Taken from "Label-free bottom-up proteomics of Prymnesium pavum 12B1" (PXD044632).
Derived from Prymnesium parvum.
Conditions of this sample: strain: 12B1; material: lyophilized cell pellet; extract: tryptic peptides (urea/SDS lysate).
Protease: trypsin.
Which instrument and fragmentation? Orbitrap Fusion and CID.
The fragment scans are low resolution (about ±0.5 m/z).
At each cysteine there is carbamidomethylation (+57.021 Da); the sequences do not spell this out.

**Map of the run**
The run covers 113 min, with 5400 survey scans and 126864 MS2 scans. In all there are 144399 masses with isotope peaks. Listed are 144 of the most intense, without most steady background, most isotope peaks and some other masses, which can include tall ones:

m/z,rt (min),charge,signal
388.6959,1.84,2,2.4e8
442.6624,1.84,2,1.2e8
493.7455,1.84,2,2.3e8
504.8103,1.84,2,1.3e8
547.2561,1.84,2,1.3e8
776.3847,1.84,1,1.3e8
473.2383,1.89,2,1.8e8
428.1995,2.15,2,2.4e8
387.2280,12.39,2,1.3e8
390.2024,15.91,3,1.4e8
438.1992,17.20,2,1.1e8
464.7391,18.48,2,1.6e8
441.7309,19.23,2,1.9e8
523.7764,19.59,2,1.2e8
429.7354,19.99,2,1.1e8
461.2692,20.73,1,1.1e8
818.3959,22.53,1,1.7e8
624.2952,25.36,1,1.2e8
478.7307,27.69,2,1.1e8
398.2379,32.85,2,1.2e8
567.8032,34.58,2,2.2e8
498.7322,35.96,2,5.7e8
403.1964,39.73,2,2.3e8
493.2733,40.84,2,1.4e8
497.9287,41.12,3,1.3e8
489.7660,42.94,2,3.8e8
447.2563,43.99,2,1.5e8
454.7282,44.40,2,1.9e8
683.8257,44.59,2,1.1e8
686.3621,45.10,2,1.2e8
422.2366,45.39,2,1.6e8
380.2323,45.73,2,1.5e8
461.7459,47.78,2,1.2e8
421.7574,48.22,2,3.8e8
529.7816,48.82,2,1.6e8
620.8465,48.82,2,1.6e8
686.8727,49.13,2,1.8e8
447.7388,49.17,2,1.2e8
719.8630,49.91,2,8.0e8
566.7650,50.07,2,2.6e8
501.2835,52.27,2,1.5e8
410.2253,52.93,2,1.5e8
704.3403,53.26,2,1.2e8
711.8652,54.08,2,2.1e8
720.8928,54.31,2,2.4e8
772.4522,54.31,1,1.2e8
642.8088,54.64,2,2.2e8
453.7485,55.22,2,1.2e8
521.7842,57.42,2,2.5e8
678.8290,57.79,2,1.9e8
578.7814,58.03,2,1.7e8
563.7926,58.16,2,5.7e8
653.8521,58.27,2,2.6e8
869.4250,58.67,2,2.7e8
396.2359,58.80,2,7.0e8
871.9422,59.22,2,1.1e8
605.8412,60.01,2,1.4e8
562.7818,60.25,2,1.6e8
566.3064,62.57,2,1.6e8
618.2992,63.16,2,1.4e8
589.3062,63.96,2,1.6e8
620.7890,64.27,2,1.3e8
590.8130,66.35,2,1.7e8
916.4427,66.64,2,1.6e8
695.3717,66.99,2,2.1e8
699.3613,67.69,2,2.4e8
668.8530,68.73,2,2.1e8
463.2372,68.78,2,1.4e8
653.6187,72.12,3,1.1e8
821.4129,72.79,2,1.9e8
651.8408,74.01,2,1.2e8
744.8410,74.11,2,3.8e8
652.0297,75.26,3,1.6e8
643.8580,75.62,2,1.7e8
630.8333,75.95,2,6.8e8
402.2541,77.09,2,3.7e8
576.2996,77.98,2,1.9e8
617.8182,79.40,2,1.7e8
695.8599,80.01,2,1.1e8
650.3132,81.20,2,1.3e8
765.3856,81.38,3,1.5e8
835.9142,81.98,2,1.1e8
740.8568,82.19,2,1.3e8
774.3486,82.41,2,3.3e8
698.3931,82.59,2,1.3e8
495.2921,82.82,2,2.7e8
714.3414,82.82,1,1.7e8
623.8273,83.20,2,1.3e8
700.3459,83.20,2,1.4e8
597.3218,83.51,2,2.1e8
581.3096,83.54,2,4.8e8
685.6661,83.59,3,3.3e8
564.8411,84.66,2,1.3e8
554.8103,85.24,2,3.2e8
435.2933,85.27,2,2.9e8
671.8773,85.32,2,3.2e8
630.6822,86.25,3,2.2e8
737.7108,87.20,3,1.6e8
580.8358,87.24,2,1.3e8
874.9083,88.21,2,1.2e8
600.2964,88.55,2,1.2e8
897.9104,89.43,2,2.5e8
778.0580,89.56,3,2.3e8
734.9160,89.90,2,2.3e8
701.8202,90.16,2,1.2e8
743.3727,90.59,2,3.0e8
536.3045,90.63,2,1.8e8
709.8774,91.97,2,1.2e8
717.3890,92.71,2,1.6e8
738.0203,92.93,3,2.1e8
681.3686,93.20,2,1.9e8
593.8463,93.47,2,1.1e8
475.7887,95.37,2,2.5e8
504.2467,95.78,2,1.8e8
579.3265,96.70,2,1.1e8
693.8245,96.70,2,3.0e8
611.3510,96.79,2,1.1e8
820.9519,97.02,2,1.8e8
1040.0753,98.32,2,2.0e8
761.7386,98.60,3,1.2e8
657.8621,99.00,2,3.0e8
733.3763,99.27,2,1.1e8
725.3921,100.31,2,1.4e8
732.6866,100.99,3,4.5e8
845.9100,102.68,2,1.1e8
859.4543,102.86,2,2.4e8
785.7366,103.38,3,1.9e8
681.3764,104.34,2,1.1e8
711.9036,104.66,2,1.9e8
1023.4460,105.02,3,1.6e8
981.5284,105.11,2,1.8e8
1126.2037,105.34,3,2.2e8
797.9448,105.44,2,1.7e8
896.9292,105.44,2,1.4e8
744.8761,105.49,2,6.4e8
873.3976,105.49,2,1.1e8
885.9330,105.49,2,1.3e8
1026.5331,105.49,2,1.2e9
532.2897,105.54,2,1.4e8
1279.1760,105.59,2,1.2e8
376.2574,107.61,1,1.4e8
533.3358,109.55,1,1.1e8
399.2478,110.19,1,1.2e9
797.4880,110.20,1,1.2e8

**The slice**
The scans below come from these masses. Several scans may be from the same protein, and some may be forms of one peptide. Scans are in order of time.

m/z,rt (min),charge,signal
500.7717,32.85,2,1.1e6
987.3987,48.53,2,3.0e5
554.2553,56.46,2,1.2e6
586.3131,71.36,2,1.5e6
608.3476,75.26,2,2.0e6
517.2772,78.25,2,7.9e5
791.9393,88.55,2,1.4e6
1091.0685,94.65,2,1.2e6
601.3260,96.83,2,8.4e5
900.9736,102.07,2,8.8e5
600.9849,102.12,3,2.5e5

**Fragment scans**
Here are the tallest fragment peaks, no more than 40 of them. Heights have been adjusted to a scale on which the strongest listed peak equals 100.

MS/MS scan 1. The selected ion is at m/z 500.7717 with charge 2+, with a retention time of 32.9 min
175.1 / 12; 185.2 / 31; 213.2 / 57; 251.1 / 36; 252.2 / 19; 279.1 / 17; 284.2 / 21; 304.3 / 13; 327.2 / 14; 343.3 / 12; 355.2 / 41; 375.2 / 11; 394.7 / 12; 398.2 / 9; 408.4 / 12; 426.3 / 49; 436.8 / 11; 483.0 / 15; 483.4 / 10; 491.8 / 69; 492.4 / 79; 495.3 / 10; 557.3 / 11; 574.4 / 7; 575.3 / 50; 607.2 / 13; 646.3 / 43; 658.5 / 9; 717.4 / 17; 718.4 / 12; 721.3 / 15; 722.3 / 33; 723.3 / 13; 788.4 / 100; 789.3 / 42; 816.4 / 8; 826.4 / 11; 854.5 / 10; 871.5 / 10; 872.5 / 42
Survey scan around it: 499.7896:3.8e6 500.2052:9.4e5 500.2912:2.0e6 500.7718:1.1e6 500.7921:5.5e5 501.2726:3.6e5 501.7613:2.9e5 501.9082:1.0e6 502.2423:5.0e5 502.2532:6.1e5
Candidates, best first:
#1 VLAAAAEAER (0.99)
What each peak is:
175.1 / 12 y1; 185.2 / 31 a2; 213.2 / 57 b2; 251.1 / 36 unassigned; 252.2 / 19 unassigned; 279.1 / 17 unassigned; 284.2 / 21 b3; 304.3 / 13 y2; 327.2 / 14 a4; 343.3 / 12 unassigned; 355.2 / 41 b4; 375.2 / 11 y3; 394.7 / 12 y8^2; 398.2 / 9 unassigned; 408.4 / 12 unassigned; 426.3 / 49 b5; 436.8 / 11 unassigned; 483.0 / 15 unassigned; 483.4 / 10 unassigned; 491.8 / 69 precursor-H2O^2; 492.4 / 79 unassigned; 495.3 / 10 unassigned; 557.3 / 11 y5-H2O; 574.4 / 7 unassigned; 575.3 / 50 y5; 607.2 / 13 unassigned; 646.3 / 43 y6; 658.5 / 9 unassigned; 717.4 / 17 y7; 718.4 / 12 unassigned; 721.3 / 15 unassigned; 722.3 / 33 unassigned; 723.3 / 13 unassigned; 788.4 / 100 y8; 789.3 / 42 y8 13C; 816.4 / 8 unassigned; 826.4 / 11 b9; 854.5 / 10 unassigned; 871.5 / 10 unassigned; 872.5 / 42 unassigned

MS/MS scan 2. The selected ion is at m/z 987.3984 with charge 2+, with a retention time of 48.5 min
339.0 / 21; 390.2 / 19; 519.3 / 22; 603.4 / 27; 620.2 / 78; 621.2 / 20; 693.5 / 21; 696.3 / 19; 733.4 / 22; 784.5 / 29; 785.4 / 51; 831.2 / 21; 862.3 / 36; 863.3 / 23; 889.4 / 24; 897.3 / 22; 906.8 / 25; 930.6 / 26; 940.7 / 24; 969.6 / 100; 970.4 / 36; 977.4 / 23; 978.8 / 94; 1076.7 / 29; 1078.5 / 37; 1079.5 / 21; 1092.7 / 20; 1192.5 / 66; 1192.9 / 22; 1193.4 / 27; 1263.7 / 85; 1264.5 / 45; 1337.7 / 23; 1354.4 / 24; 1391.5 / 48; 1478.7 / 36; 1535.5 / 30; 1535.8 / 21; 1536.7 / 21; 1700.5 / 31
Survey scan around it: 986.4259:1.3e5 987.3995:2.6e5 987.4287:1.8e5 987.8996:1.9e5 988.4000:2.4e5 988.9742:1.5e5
Candidates, best first:
#1 CYDGSQANTDELTEDQK (0.99)
What each peak is:
339.0 / 21 unassigned; 390.2 / 19 y3; 519.3 / 22 y4; 603.4 / 27 unassigned; 620.2 / 78 y5; 621.2 / 20 y5 13C; 693.5 / 21 unassigned; 696.3 / 19 y12^2; 733.4 / 22 y6; 784.5 / 29 unassigned; 785.4 / 51 unassigned; 831.2 / 21 unassigned; 862.3 / 36 y7; 863.3 / 23 y7 13C; 889.4 / 24 unassigned; 897.3 / 22 unassigned; 906.8 / 25 unassigned; 930.6 / 26 unassigned; 940.7 / 24 unassigned; 969.6 / 100 unassigned; 970.4 / 36 unassigned; 977.4 / 23 y8; 978.8 / 94 precursor-H2O^2; 1076.7 / 29 unassigned; 1078.5 / 37 y9; 1079.5 / 21 y9 13C; 1092.7 / 20 unassigned; 1192.5 / 66 y10; 1192.9 / 22 unassigned; 1193.4 / 27 unassigned; 1263.7 / 85 y11; 1264.5 / 45 unassigned; 1337.7 / 23 unassigned; 1354.4 / 24 b12; 1391.5 / 48 y12; 1478.7 / 36 y13; 1535.5 / 30 y14; 1535.8 / 21 unassigned; 1536.7 / 21 unassigned; 1700.5 / 31 unassigned

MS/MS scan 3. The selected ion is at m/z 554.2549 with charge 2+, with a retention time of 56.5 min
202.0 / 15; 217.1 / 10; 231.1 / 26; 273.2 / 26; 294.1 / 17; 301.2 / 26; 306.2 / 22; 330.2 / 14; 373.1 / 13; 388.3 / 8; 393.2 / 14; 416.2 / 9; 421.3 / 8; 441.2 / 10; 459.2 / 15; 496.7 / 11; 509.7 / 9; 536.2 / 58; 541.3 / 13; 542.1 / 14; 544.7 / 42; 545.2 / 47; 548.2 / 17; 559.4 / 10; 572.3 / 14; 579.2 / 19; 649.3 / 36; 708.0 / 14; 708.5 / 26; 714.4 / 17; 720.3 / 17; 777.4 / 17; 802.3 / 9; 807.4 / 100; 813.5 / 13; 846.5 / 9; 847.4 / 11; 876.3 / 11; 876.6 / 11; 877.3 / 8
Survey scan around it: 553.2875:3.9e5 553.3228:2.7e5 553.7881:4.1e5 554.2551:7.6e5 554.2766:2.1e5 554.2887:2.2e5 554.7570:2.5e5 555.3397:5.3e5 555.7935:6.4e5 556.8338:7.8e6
Candidates, best first:
#1 SGGVSALDDMR (0.99)
What each peak is:
202.0 / 15 b3; 217.1 / 10 unassigned; 231.1 / 26 unassigned; 273.2 / 26 a4; 294.1 / 17 unassigned; 301.2 / 26 b4; 306.2 / 22 y2; 330.2 / 14 unassigned; 373.1 / 13 unassigned; 388.3 / 8 b5; 393.2 / 14 unassigned; 416.2 / 9 unassigned; 421.3 / 8 y3; 441.2 / 10 b6-H2O; 459.2 / 15 b6; 496.7 / 11 unassigned; 509.7 / 9 unassigned; 536.2 / 58 y4; 541.3 / 13 unassigned; 542.1 / 14 unassigned; 544.7 / 42 unassigned; 545.2 / 47 precursor-H2O^2; 548.2 / 17 unassigned; 559.4 / 10 unassigned; 572.3 / 14 b7; 579.2 / 19 unassigned; 649.3 / 36 y5; 708.0 / 14 unassigned; 708.5 / 26 unassigned; 714.4 / 17 unassigned; 720.3 / 17 y6; 777.4 / 17 unassigned; 802.3 / 9 b9; 807.4 / 100 y7; 813.5 / 13 unassigned; 846.5 / 9 unassigned; 847.4 / 11 unassigned; 876.3 / 11 unassigned; 876.6 / 11 unassigned; 877.3 / 8 unassigned

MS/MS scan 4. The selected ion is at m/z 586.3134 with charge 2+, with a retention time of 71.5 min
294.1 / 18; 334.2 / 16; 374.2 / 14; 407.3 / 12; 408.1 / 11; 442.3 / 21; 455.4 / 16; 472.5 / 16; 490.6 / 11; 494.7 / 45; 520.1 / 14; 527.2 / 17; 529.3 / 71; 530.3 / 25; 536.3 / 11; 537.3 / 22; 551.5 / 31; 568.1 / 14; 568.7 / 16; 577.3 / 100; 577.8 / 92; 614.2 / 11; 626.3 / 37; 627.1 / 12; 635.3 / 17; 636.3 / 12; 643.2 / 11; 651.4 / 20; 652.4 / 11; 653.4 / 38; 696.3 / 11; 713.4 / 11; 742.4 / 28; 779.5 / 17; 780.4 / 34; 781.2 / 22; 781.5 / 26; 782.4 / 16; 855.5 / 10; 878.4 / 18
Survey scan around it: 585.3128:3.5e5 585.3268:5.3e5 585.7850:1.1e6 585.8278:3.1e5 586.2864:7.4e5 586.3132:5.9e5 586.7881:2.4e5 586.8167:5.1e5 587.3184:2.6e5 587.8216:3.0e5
Candidates, best first:
#1 QGMLNVSPIGR (0.90)
What each peak is:
294.1 / 18 unassigned; 334.2 / 16 unassigned; 374.2 / 14 unassigned; 407.3 / 12 unassigned; 408.1 / 11 unassigned; 442.3 / 21 y4; 455.4 / 16 unassigned; 472.5 / 16 unassigned; 490.6 / 11 unassigned; 494.7 / 45 unassigned; 520.1 / 14 unassigned; 527.2 / 17 b5-NH3; 529.3 / 71 y5; 530.3 / 25 y5 13C; 536.3 / 11 unassigned; 537.3 / 22 unassigned; 551.5 / 31 unassigned; 568.1 / 14 unassigned; 568.7 / 16 unassigned; 577.3 / 100 precursor-H2O^2; 577.8 / 92 unassigned; 614.2 / 11 unassigned; 626.3 / 37 b6-NH3; 627.1 / 12 b6-NH3 13C; 635.3 / 17 unassigned; 636.3 / 12 unassigned; 643.2 / 11 b6; 651.4 / 20 unassigned; 652.4 / 11 unassigned; 653.4 / 38 unassigned; 696.3 / 11 unassigned; 713.4 / 11 b7-NH3; 742.4 / 28 y7; 779.5 / 17 unassigned; 780.4 / 34 unassigned; 781.2 / 22 unassigned; 781.5 / 26 unassigned; 782.4 / 16 unassigned; 855.5 / 10 y8; 878.4 / 18 unassigned

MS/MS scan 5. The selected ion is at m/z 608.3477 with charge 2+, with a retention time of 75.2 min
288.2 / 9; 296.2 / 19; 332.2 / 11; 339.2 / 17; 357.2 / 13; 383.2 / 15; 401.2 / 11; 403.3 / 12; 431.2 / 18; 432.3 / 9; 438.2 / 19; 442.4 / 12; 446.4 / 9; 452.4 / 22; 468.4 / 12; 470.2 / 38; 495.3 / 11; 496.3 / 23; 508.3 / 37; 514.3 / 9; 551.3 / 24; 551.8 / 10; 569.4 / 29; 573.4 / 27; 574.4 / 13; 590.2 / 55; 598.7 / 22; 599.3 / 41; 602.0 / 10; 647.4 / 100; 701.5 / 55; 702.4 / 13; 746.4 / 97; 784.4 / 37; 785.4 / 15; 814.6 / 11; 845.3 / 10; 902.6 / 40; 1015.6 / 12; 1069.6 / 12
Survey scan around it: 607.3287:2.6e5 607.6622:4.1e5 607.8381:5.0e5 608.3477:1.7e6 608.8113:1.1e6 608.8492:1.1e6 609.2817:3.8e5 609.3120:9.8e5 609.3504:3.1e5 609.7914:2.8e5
Candidates, best first:
#1 ISIGVVGGSDLAK (0.99)
What each peak is:
288.2 / 9 unassigned; 296.2 / 19 unassigned; 332.2 / 11 unassigned; 339.2 / 17 unassigned; 357.2 / 13 unassigned; 383.2 / 15 unassigned; 401.2 / 11 unassigned; 403.3 / 12 unassigned; 431.2 / 18 unassigned; 432.3 / 9 unassigned; 438.2 / 19 unassigned; 442.4 / 12 a5; 446.4 / 9 y4; 452.4 / 22 b5-H2O; 468.4 / 12 unassigned; 470.2 / 38 b5; 495.3 / 11 unassigned; 496.3 / 23 unassigned; 508.3 / 37 y11^2; 514.3 / 9 unassigned; 551.3 / 24 b6-H2O; 551.8 / 10 y12^2; 569.4 / 29 b6; 573.4 / 27 unassigned; 574.4 / 13 unassigned; 590.2 / 55 y6; 598.7 / 22 unassigned; 599.3 / 41 precursor-H2O^2; 602.0 / 10 unassigned; 647.4 / 100 y7; 701.5 / 55 unassigned; 702.4 / 13 unassigned; 746.4 / 97 y8; 784.4 / 37 unassigned; 785.4 / 15 unassigned; 814.6 / 11 unassigned; 845.3 / 10 unassigned; 902.6 / 40 y10; 1015.6 / 12 y11; 1069.6 / 12 b12

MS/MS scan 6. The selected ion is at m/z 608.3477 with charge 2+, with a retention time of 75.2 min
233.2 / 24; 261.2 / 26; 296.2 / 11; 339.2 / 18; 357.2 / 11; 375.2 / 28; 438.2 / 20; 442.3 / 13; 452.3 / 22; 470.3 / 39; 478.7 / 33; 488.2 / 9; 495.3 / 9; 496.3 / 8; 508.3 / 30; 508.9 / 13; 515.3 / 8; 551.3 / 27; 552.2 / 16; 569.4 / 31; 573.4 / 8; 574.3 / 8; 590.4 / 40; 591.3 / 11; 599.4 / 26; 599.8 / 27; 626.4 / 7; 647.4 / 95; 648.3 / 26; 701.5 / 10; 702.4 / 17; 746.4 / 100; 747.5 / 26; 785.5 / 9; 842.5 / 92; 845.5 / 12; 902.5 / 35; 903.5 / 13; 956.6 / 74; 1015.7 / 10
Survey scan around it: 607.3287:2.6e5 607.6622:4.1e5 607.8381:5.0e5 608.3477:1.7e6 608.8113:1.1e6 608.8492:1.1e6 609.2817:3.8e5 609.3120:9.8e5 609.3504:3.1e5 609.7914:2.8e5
Same precursor as scan 5 and at about the same time. The peaks in common include that scan's b5, b6, y6, y7, y8, y10, y11 and y11^2.
Candidates, best first:
#1 ISIGVVGGSDLAK (0.99)
What each peak is:
233.2 / 24 unassigned; 261.2 / 26 unassigned; 296.2 / 11 b3-H2O; 339.2 / 18 unassigned; 357.2 / 11 unassigned; 375.2 / 28 unassigned; 438.2 / 20 unassigned; 442.3 / 13 a5; 452.3 / 22 unassigned; 470.3 / 39 b5; 478.7 / 33 unassigned; 488.2 / 9 unassigned; 495.3 / 9 unassigned; 496.3 / 8 unassigned; 508.3 / 30 y11^2; 508.9 / 13 unassigned; 515.3 / 8 y5-H2O; 551.3 / 27 b6-H2O; 552.2 / 16 unassigned; 569.4 / 31 b6; 573.4 / 8 y6-NH3; 574.3 / 8 unassigned; 590.4 / 40 y6; 591.3 / 11 y6 13C; 599.4 / 26 precursor-H2O^2; 599.8 / 27 unassigned; 626.4 / 7 b7; 647.4 / 95 y7; 648.3 / 26 y7 13C; 701.5 / 10 unassigned; 702.4 / 17 unassigned; 746.4 / 100 y8; 747.5 / 26 y8 13C; 785.5 / 9 unassigned; 842.5 / 92 unassigned; 845.5 / 12 y9; 902.5 / 35 y10; 903.5 / 13 y10 13C; 956.6 / 74 unassigned; 1015.7 / 10 y11

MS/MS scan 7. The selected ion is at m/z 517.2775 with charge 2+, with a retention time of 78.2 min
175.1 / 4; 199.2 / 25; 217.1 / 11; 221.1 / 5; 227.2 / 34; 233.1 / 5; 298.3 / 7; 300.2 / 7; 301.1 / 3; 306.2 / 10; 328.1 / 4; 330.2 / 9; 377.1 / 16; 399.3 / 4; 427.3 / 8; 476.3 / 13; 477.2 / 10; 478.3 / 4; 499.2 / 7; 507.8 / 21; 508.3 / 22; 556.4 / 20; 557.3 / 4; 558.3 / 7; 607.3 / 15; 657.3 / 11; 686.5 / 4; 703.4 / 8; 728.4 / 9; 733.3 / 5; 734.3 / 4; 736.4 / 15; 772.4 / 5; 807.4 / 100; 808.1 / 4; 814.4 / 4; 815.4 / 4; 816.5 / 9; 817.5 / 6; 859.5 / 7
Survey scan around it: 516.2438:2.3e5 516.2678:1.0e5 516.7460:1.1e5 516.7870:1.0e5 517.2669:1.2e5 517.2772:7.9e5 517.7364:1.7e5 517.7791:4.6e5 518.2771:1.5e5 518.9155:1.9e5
Candidates, best first:
#1 LIAEMVAMR (0.99)
What each peak is:
175.1 / 4 y1; 199.2 / 25 a2; 217.1 / 11 unassigned; 221.1 / 5 unassigned; 227.2 / 34 b2; 233.1 / 5 unassigned; 298.3 / 7 b3; 300.2 / 7 unassigned; 301.1 / 3 unassigned; 306.2 / 10 y2; 328.1 / 4 unassigned; 330.2 / 9 unassigned; 377.1 / 16 y3; 399.3 / 4 a4; 427.3 / 8 b4; 476.3 / 13 y4; 477.2 / 10 unassigned; 478.3 / 4 unassigned; 499.2 / 7 unassigned; 507.8 / 21 unassigned; 508.3 / 22 precursor-H2O^2; 556.4 / 20 unassigned; 557.3 / 4 unassigned; 558.3 / 7 b5; 607.3 / 15 y5; 657.3 / 11 b6; 686.5 / 4 unassigned; 703.4 / 8 unassigned; 728.4 / 9 b7; 733.3 / 5 unassigned; 734.3 / 4 unassigned; 736.4 / 15 y6; 772.4 / 5 unassigned; 807.4 / 100 y7; 808.1 / 4 unassigned; 814.4 / 4 unassigned; 815.4 / 4 unassigned; 816.5 / 9 unassigned; 817.5 / 6 unassigned; 859.5 / 7 b8

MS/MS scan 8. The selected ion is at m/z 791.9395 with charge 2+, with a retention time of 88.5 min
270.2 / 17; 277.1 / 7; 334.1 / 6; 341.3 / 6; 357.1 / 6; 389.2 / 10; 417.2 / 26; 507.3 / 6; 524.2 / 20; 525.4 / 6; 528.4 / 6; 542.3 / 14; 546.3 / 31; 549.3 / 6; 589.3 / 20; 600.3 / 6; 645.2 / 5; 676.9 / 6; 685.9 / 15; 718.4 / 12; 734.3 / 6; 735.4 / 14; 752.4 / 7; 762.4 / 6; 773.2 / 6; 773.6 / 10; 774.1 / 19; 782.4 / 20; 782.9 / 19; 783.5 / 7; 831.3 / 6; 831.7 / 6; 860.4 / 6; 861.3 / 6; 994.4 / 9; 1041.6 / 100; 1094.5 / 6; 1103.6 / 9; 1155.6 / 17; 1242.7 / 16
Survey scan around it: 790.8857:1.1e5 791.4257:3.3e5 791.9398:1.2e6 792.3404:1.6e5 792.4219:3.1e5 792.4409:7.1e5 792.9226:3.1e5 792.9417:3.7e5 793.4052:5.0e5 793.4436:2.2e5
Candidates, best first:
#1 IVQSNPILESLGNAK (0.99)
What each peak is:
270.2 / 17 unassigned; 277.1 / 7 unassigned; 334.1 / 6 unassigned; 341.3 / 6 b3; 357.1 / 6 unassigned; 389.2 / 10 y4; 417.2 / 26 unassigned; 507.3 / 6 unassigned; 524.2 / 20 b5-H2O; 525.4 / 6 unassigned; 528.4 / 6 unassigned; 542.3 / 14 b5; 546.3 / 31 unassigned; 549.3 / 6 unassigned; 589.3 / 20 y6; 600.3 / 6 unassigned; 645.2 / 5 unassigned; 676.9 / 6 y13-H2O^2; 685.9 / 15 y13^2; 718.4 / 12 y7; 734.3 / 6 b7-H2O; 735.4 / 14 b7-NH3 or y14^2; 752.4 / 7 b7; 762.4 / 6 unassigned; 773.2 / 6 unassigned; 773.6 / 10 unassigned; 774.1 / 19 unassigned; 782.4 / 20 unassigned; 782.9 / 19 precursor-H2O^2; 783.5 / 7 unassigned; 831.3 / 6 y8; 831.7 / 6 unassigned; 860.4 / 6 unassigned; 861.3 / 6 unassigned; 994.4 / 9 b9; 1041.6 / 100 y10; 1094.5 / 6 unassigned; 1103.6 / 9 unassigned; 1155.6 / 17 y11; 1242.7 / 16 y12

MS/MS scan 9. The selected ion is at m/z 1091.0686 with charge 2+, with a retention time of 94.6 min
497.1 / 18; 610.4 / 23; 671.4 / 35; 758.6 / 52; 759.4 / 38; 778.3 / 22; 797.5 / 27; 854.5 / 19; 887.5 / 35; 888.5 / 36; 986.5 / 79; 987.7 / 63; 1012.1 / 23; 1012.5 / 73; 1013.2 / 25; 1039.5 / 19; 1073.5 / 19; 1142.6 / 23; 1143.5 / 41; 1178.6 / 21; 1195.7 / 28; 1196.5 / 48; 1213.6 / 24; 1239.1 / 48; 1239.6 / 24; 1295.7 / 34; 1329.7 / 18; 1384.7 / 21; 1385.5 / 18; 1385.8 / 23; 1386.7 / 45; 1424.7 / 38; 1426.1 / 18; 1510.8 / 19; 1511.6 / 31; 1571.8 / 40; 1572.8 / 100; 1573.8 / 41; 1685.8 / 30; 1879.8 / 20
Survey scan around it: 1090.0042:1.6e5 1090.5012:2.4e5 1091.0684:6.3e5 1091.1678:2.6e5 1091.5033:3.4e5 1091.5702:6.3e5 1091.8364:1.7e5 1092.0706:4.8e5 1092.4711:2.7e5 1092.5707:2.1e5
Candidates, best first:
#1 ASPLGAIGEGDAGVVESPTGLGVK (0.90)
What each peak is:
497.1 / 18 b6; 610.4 / 23 b7; 671.4 / 35 y7; 758.6 / 52 y8; 759.4 / 38 unassigned; 778.3 / 22 b9-H2O; 797.5 / 27 unassigned; 854.5 / 19 unassigned; 887.5 / 35 y9; 888.5 / 36 unassigned; 986.5 / 79 y10; 987.7 / 63 y10 13C; 1012.1 / 23 unassigned; 1012.5 / 73 y22^2; 1013.2 / 25 unassigned; 1039.5 / 19 b12; 1073.5 / 19 unassigned; 1142.6 / 23 y12; 1143.5 / 41 unassigned; 1178.6 / 21 b14-NH3; 1195.7 / 28 b14 or y13-H2O; 1196.5 / 48 unassigned; 1213.6 / 24 y13; 1239.1 / 48 unassigned; 1239.6 / 24 unassigned; 1295.7 / 34 unassigned; 1329.7 / 18 unassigned; 1384.7 / 21 unassigned; 1385.5 / 18 unassigned; 1385.8 / 23 y15; 1386.7 / 45 unassigned; 1424.7 / 38 unassigned; 1426.1 / 18 unassigned; 1510.8 / 19 b17; 1511.6 / 31 unassigned; 1571.8 / 40 y17; 1572.8 / 100 unassigned; 1573.8 / 41 unassigned; 1685.8 / 30 unassigned; 1879.8 / 20 unassigned

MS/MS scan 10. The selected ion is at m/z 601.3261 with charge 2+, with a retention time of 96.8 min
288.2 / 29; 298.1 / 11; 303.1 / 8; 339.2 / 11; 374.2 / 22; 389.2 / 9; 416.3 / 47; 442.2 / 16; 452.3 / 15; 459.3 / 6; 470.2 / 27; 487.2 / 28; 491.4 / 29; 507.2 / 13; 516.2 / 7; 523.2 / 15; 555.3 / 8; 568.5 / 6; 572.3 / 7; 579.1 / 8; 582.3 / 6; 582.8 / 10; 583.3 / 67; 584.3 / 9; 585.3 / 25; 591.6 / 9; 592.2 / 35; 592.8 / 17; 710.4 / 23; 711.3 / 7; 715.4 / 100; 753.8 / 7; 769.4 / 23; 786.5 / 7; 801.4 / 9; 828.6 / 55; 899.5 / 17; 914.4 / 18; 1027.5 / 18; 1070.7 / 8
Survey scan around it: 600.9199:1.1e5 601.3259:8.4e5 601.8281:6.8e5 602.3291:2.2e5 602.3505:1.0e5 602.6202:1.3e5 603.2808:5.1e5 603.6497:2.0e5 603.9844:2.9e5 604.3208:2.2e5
Candidates, best first:
#1 MGNALLWQLR (0.99)
What each peak is:
288.2 / 29 y2; 298.1 / 11 unassigned; 303.1 / 8 b3; 339.2 / 11 unassigned; 374.2 / 22 b4; 389.2 / 9 unassigned; 416.3 / 47 y3; 442.2 / 16 unassigned; 452.3 / 15 unassigned; 459.3 / 6 a5; 470.2 / 27 b5-NH3; 487.2 / 28 b5; 491.4 / 29 unassigned; 507.2 / 13 y8^2; 516.2 / 7 unassigned; 523.2 / 15 unassigned; 555.3 / 8 unassigned; 568.5 / 6 unassigned; 572.3 / 7 a6; 579.1 / 8 unassigned; 582.3 / 6 b6-H2O; 582.8 / 10 unassigned; 583.3 / 67 b6-NH3; 584.3 / 9 b6-NH3 13C; 585.3 / 25 y4-NH3; 591.6 / 9 unassigned; 592.2 / 35 precursor-H2O^2; 592.8 / 17 unassigned; 710.4 / 23 unassigned; 711.3 / 7 unassigned; 715.4 / 100 y5; 753.8 / 7 unassigned; 769.4 / 23 b7-NH3; 786.5 / 7 b7; 801.4 / 9 unassigned; 828.6 / 55 y6; 899.5 / 17 y7; 914.4 / 18 b8; 1027.5 / 18 b9; 1070.7 / 8 y9

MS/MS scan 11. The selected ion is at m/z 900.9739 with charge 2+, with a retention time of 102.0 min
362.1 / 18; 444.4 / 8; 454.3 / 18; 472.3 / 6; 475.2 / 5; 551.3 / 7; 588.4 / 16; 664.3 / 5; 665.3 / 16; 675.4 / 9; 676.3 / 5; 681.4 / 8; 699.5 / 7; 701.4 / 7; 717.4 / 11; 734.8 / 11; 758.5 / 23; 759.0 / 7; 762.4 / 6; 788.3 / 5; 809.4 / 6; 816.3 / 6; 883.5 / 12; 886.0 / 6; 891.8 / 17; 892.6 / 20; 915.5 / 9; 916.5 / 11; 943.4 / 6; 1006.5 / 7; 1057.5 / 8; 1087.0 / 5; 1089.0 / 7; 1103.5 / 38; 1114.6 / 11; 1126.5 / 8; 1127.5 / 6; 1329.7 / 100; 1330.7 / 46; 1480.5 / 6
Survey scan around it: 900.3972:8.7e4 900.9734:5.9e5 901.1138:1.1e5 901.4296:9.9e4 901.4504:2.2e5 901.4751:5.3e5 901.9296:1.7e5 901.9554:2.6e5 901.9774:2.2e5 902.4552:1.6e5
Candidates, best first:
#1 AITWPDNSGAISLISQK (0.99)
What each peak is:
362.1 / 18 y3; 444.4 / 8 a4; 454.3 / 18 b4-H2O; 472.3 / 6 b4; 475.2 / 5 y4; 551.3 / 7 b5-H2O; 588.4 / 16 y5; 664.3 / 5 unassigned; 665.3 / 16 y13^2; 675.4 / 9 y6; 676.3 / 5 unassigned; 681.4 / 8 unassigned; 699.5 / 7 unassigned; 701.4 / 7 unassigned; 717.4 / 11 unassigned; 734.8 / 11 unassigned; 758.5 / 23 y14^2; 759.0 / 7 unassigned; 762.4 / 6 unassigned; 788.3 / 5 y7; 809.4 / 6 unassigned; 816.3 / 6 unassigned; 883.5 / 12 unassigned; 886.0 / 6 unassigned; 891.8 / 17 precursor-H2O^2; 892.6 / 20 unassigned; 915.5 / 9 unassigned; 916.5 / 11 y9; 943.4 / 6 unassigned; 1006.5 / 7 unassigned; 1057.5 / 8 unassigned; 1087.0 / 5 unassigned; 1089.0 / 7 unassigned; 1103.5 / 38 unassigned; 1114.6 / 11 unassigned; 1126.5 / 8 b11; 1127.5 / 6 b11 13C; 1329.7 / 100 y13; 1330.7 / 46 y13 13C; 1480.5 / 6 unassigned

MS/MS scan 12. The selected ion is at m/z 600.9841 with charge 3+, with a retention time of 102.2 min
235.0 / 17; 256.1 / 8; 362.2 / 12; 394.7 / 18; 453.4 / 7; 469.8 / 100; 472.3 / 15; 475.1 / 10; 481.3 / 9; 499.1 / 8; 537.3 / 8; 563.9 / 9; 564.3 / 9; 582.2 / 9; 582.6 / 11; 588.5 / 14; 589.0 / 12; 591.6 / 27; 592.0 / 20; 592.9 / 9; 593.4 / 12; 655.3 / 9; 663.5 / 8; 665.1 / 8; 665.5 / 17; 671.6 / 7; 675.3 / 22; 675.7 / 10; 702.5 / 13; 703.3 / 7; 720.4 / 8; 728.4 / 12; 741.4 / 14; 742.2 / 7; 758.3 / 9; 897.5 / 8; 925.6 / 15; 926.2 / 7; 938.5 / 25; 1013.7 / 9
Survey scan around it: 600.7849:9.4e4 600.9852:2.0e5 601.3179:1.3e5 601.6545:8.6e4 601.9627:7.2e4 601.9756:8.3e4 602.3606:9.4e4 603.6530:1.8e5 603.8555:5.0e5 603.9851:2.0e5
The same neutral mass as scan 11, in a different charge state and at about the same time. Recurring here: that scan's b4, y3, y4, y5, y6, y13^2 and y14^2.
Candidates, best first:
#1 AITWPDNSGAISLISQK (0.90)
What each peak is:
235.0 / 17 unassigned; 256.1 / 8 unassigned; 362.2 / 12 y3; 394.7 / 18 unassigned; 453.4 / 7 unassigned; 469.8 / 100 unassigned; 472.3 / 15 b4; 475.1 / 10 y4; 481.3 / 9 unassigned; 499.1 / 8 unassigned; 537.3 / 8 unassigned; 563.9 / 9 b11^2; 564.3 / 9 unassigned; 582.2 / 9 unassigned; 582.6 / 11 unassigned; 588.5 / 14 y5; 589.0 / 12 unassigned; 591.6 / 27 unassigned; 592.0 / 20 unassigned; 592.9 / 9 unassigned; 593.4 / 12 unassigned; 655.3 / 9 unassigned; 663.5 / 8 unassigned; 665.1 / 8 unassigned; 665.5 / 17 y13^2; 671.6 / 7 unassigned; 675.3 / 22 y6; 675.7 / 10 unassigned; 702.5 / 13 unassigned; 703.3 / 7 unassigned; 720.4 / 8 b14^2; 728.4 / 12 unassigned; 741.4 / 14 unassigned; 742.2 / 7 unassigned; 758.3 / 9 y14^2; 897.5 / 8 unassigned; 925.6 / 15 unassigned; 926.2 / 7 unassigned; 938.5 / 25 unassigned; 1013.7 / 9 b10

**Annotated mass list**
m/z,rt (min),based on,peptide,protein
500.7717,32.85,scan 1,VLAAAAEAER,Myosin motor domain-containing protein (A0AB34IVI2)
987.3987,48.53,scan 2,CYDGSQANTDELTEDQK,Myosin motor domain-containing protein (A0AB34IVI2)
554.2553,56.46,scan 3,SGGVSALDDMR,Myosin motor domain-containing protein (A0AB34IVI2)
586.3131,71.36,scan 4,QGMLNVSPIGR,Phosphomannomutase (A0AB34JSZ5)
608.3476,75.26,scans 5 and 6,ISIGVVGGSDLAK,Phosphomannomutase (A0AB34JSZ5)
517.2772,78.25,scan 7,LIAEMVAMR,Myosin motor domain-containing protein (A0AB34IVI2)
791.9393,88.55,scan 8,IVQSNPILESLGNAK,Myosin motor domain-containing protein (A0AB34IVI2)
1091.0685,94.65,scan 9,ASPLGAIGEGDAGVVESPTGLGVK,Myosin motor domain-containing protein (A0AB34IVI2)
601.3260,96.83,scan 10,MGNALLWQLR,Myosin motor domain-containing protein (A0AB34IVI2)
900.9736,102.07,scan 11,AITWPDNSGAISLISQK,Myosin motor domain-containing protein (A0AB34IVI2)
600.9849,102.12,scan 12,AITWPDNSGAISLISQK,Myosin motor domain-containing protein (A0AB34IVI2)

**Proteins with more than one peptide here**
- Scans 1, 2, 3, 7, 8, 9, 10, 11 and 12: 8 peptides of Myosin motor domain-containing protein (AB1Y20_007233, A0AB34IVI2). These scans cover residues 391-405, 557-580, 727-743, 1050-1060, 1093-1102, 1274-1283, 1328-1336 and 1338-1354 of its 1535 residues.
- Scans 4, 5 and 6: 2 peptides of Phosphomannomutase (AB1Y20_019618, A0AB34JSZ5). These scans cover residues 39-51 and 123-133 of its 260 residues.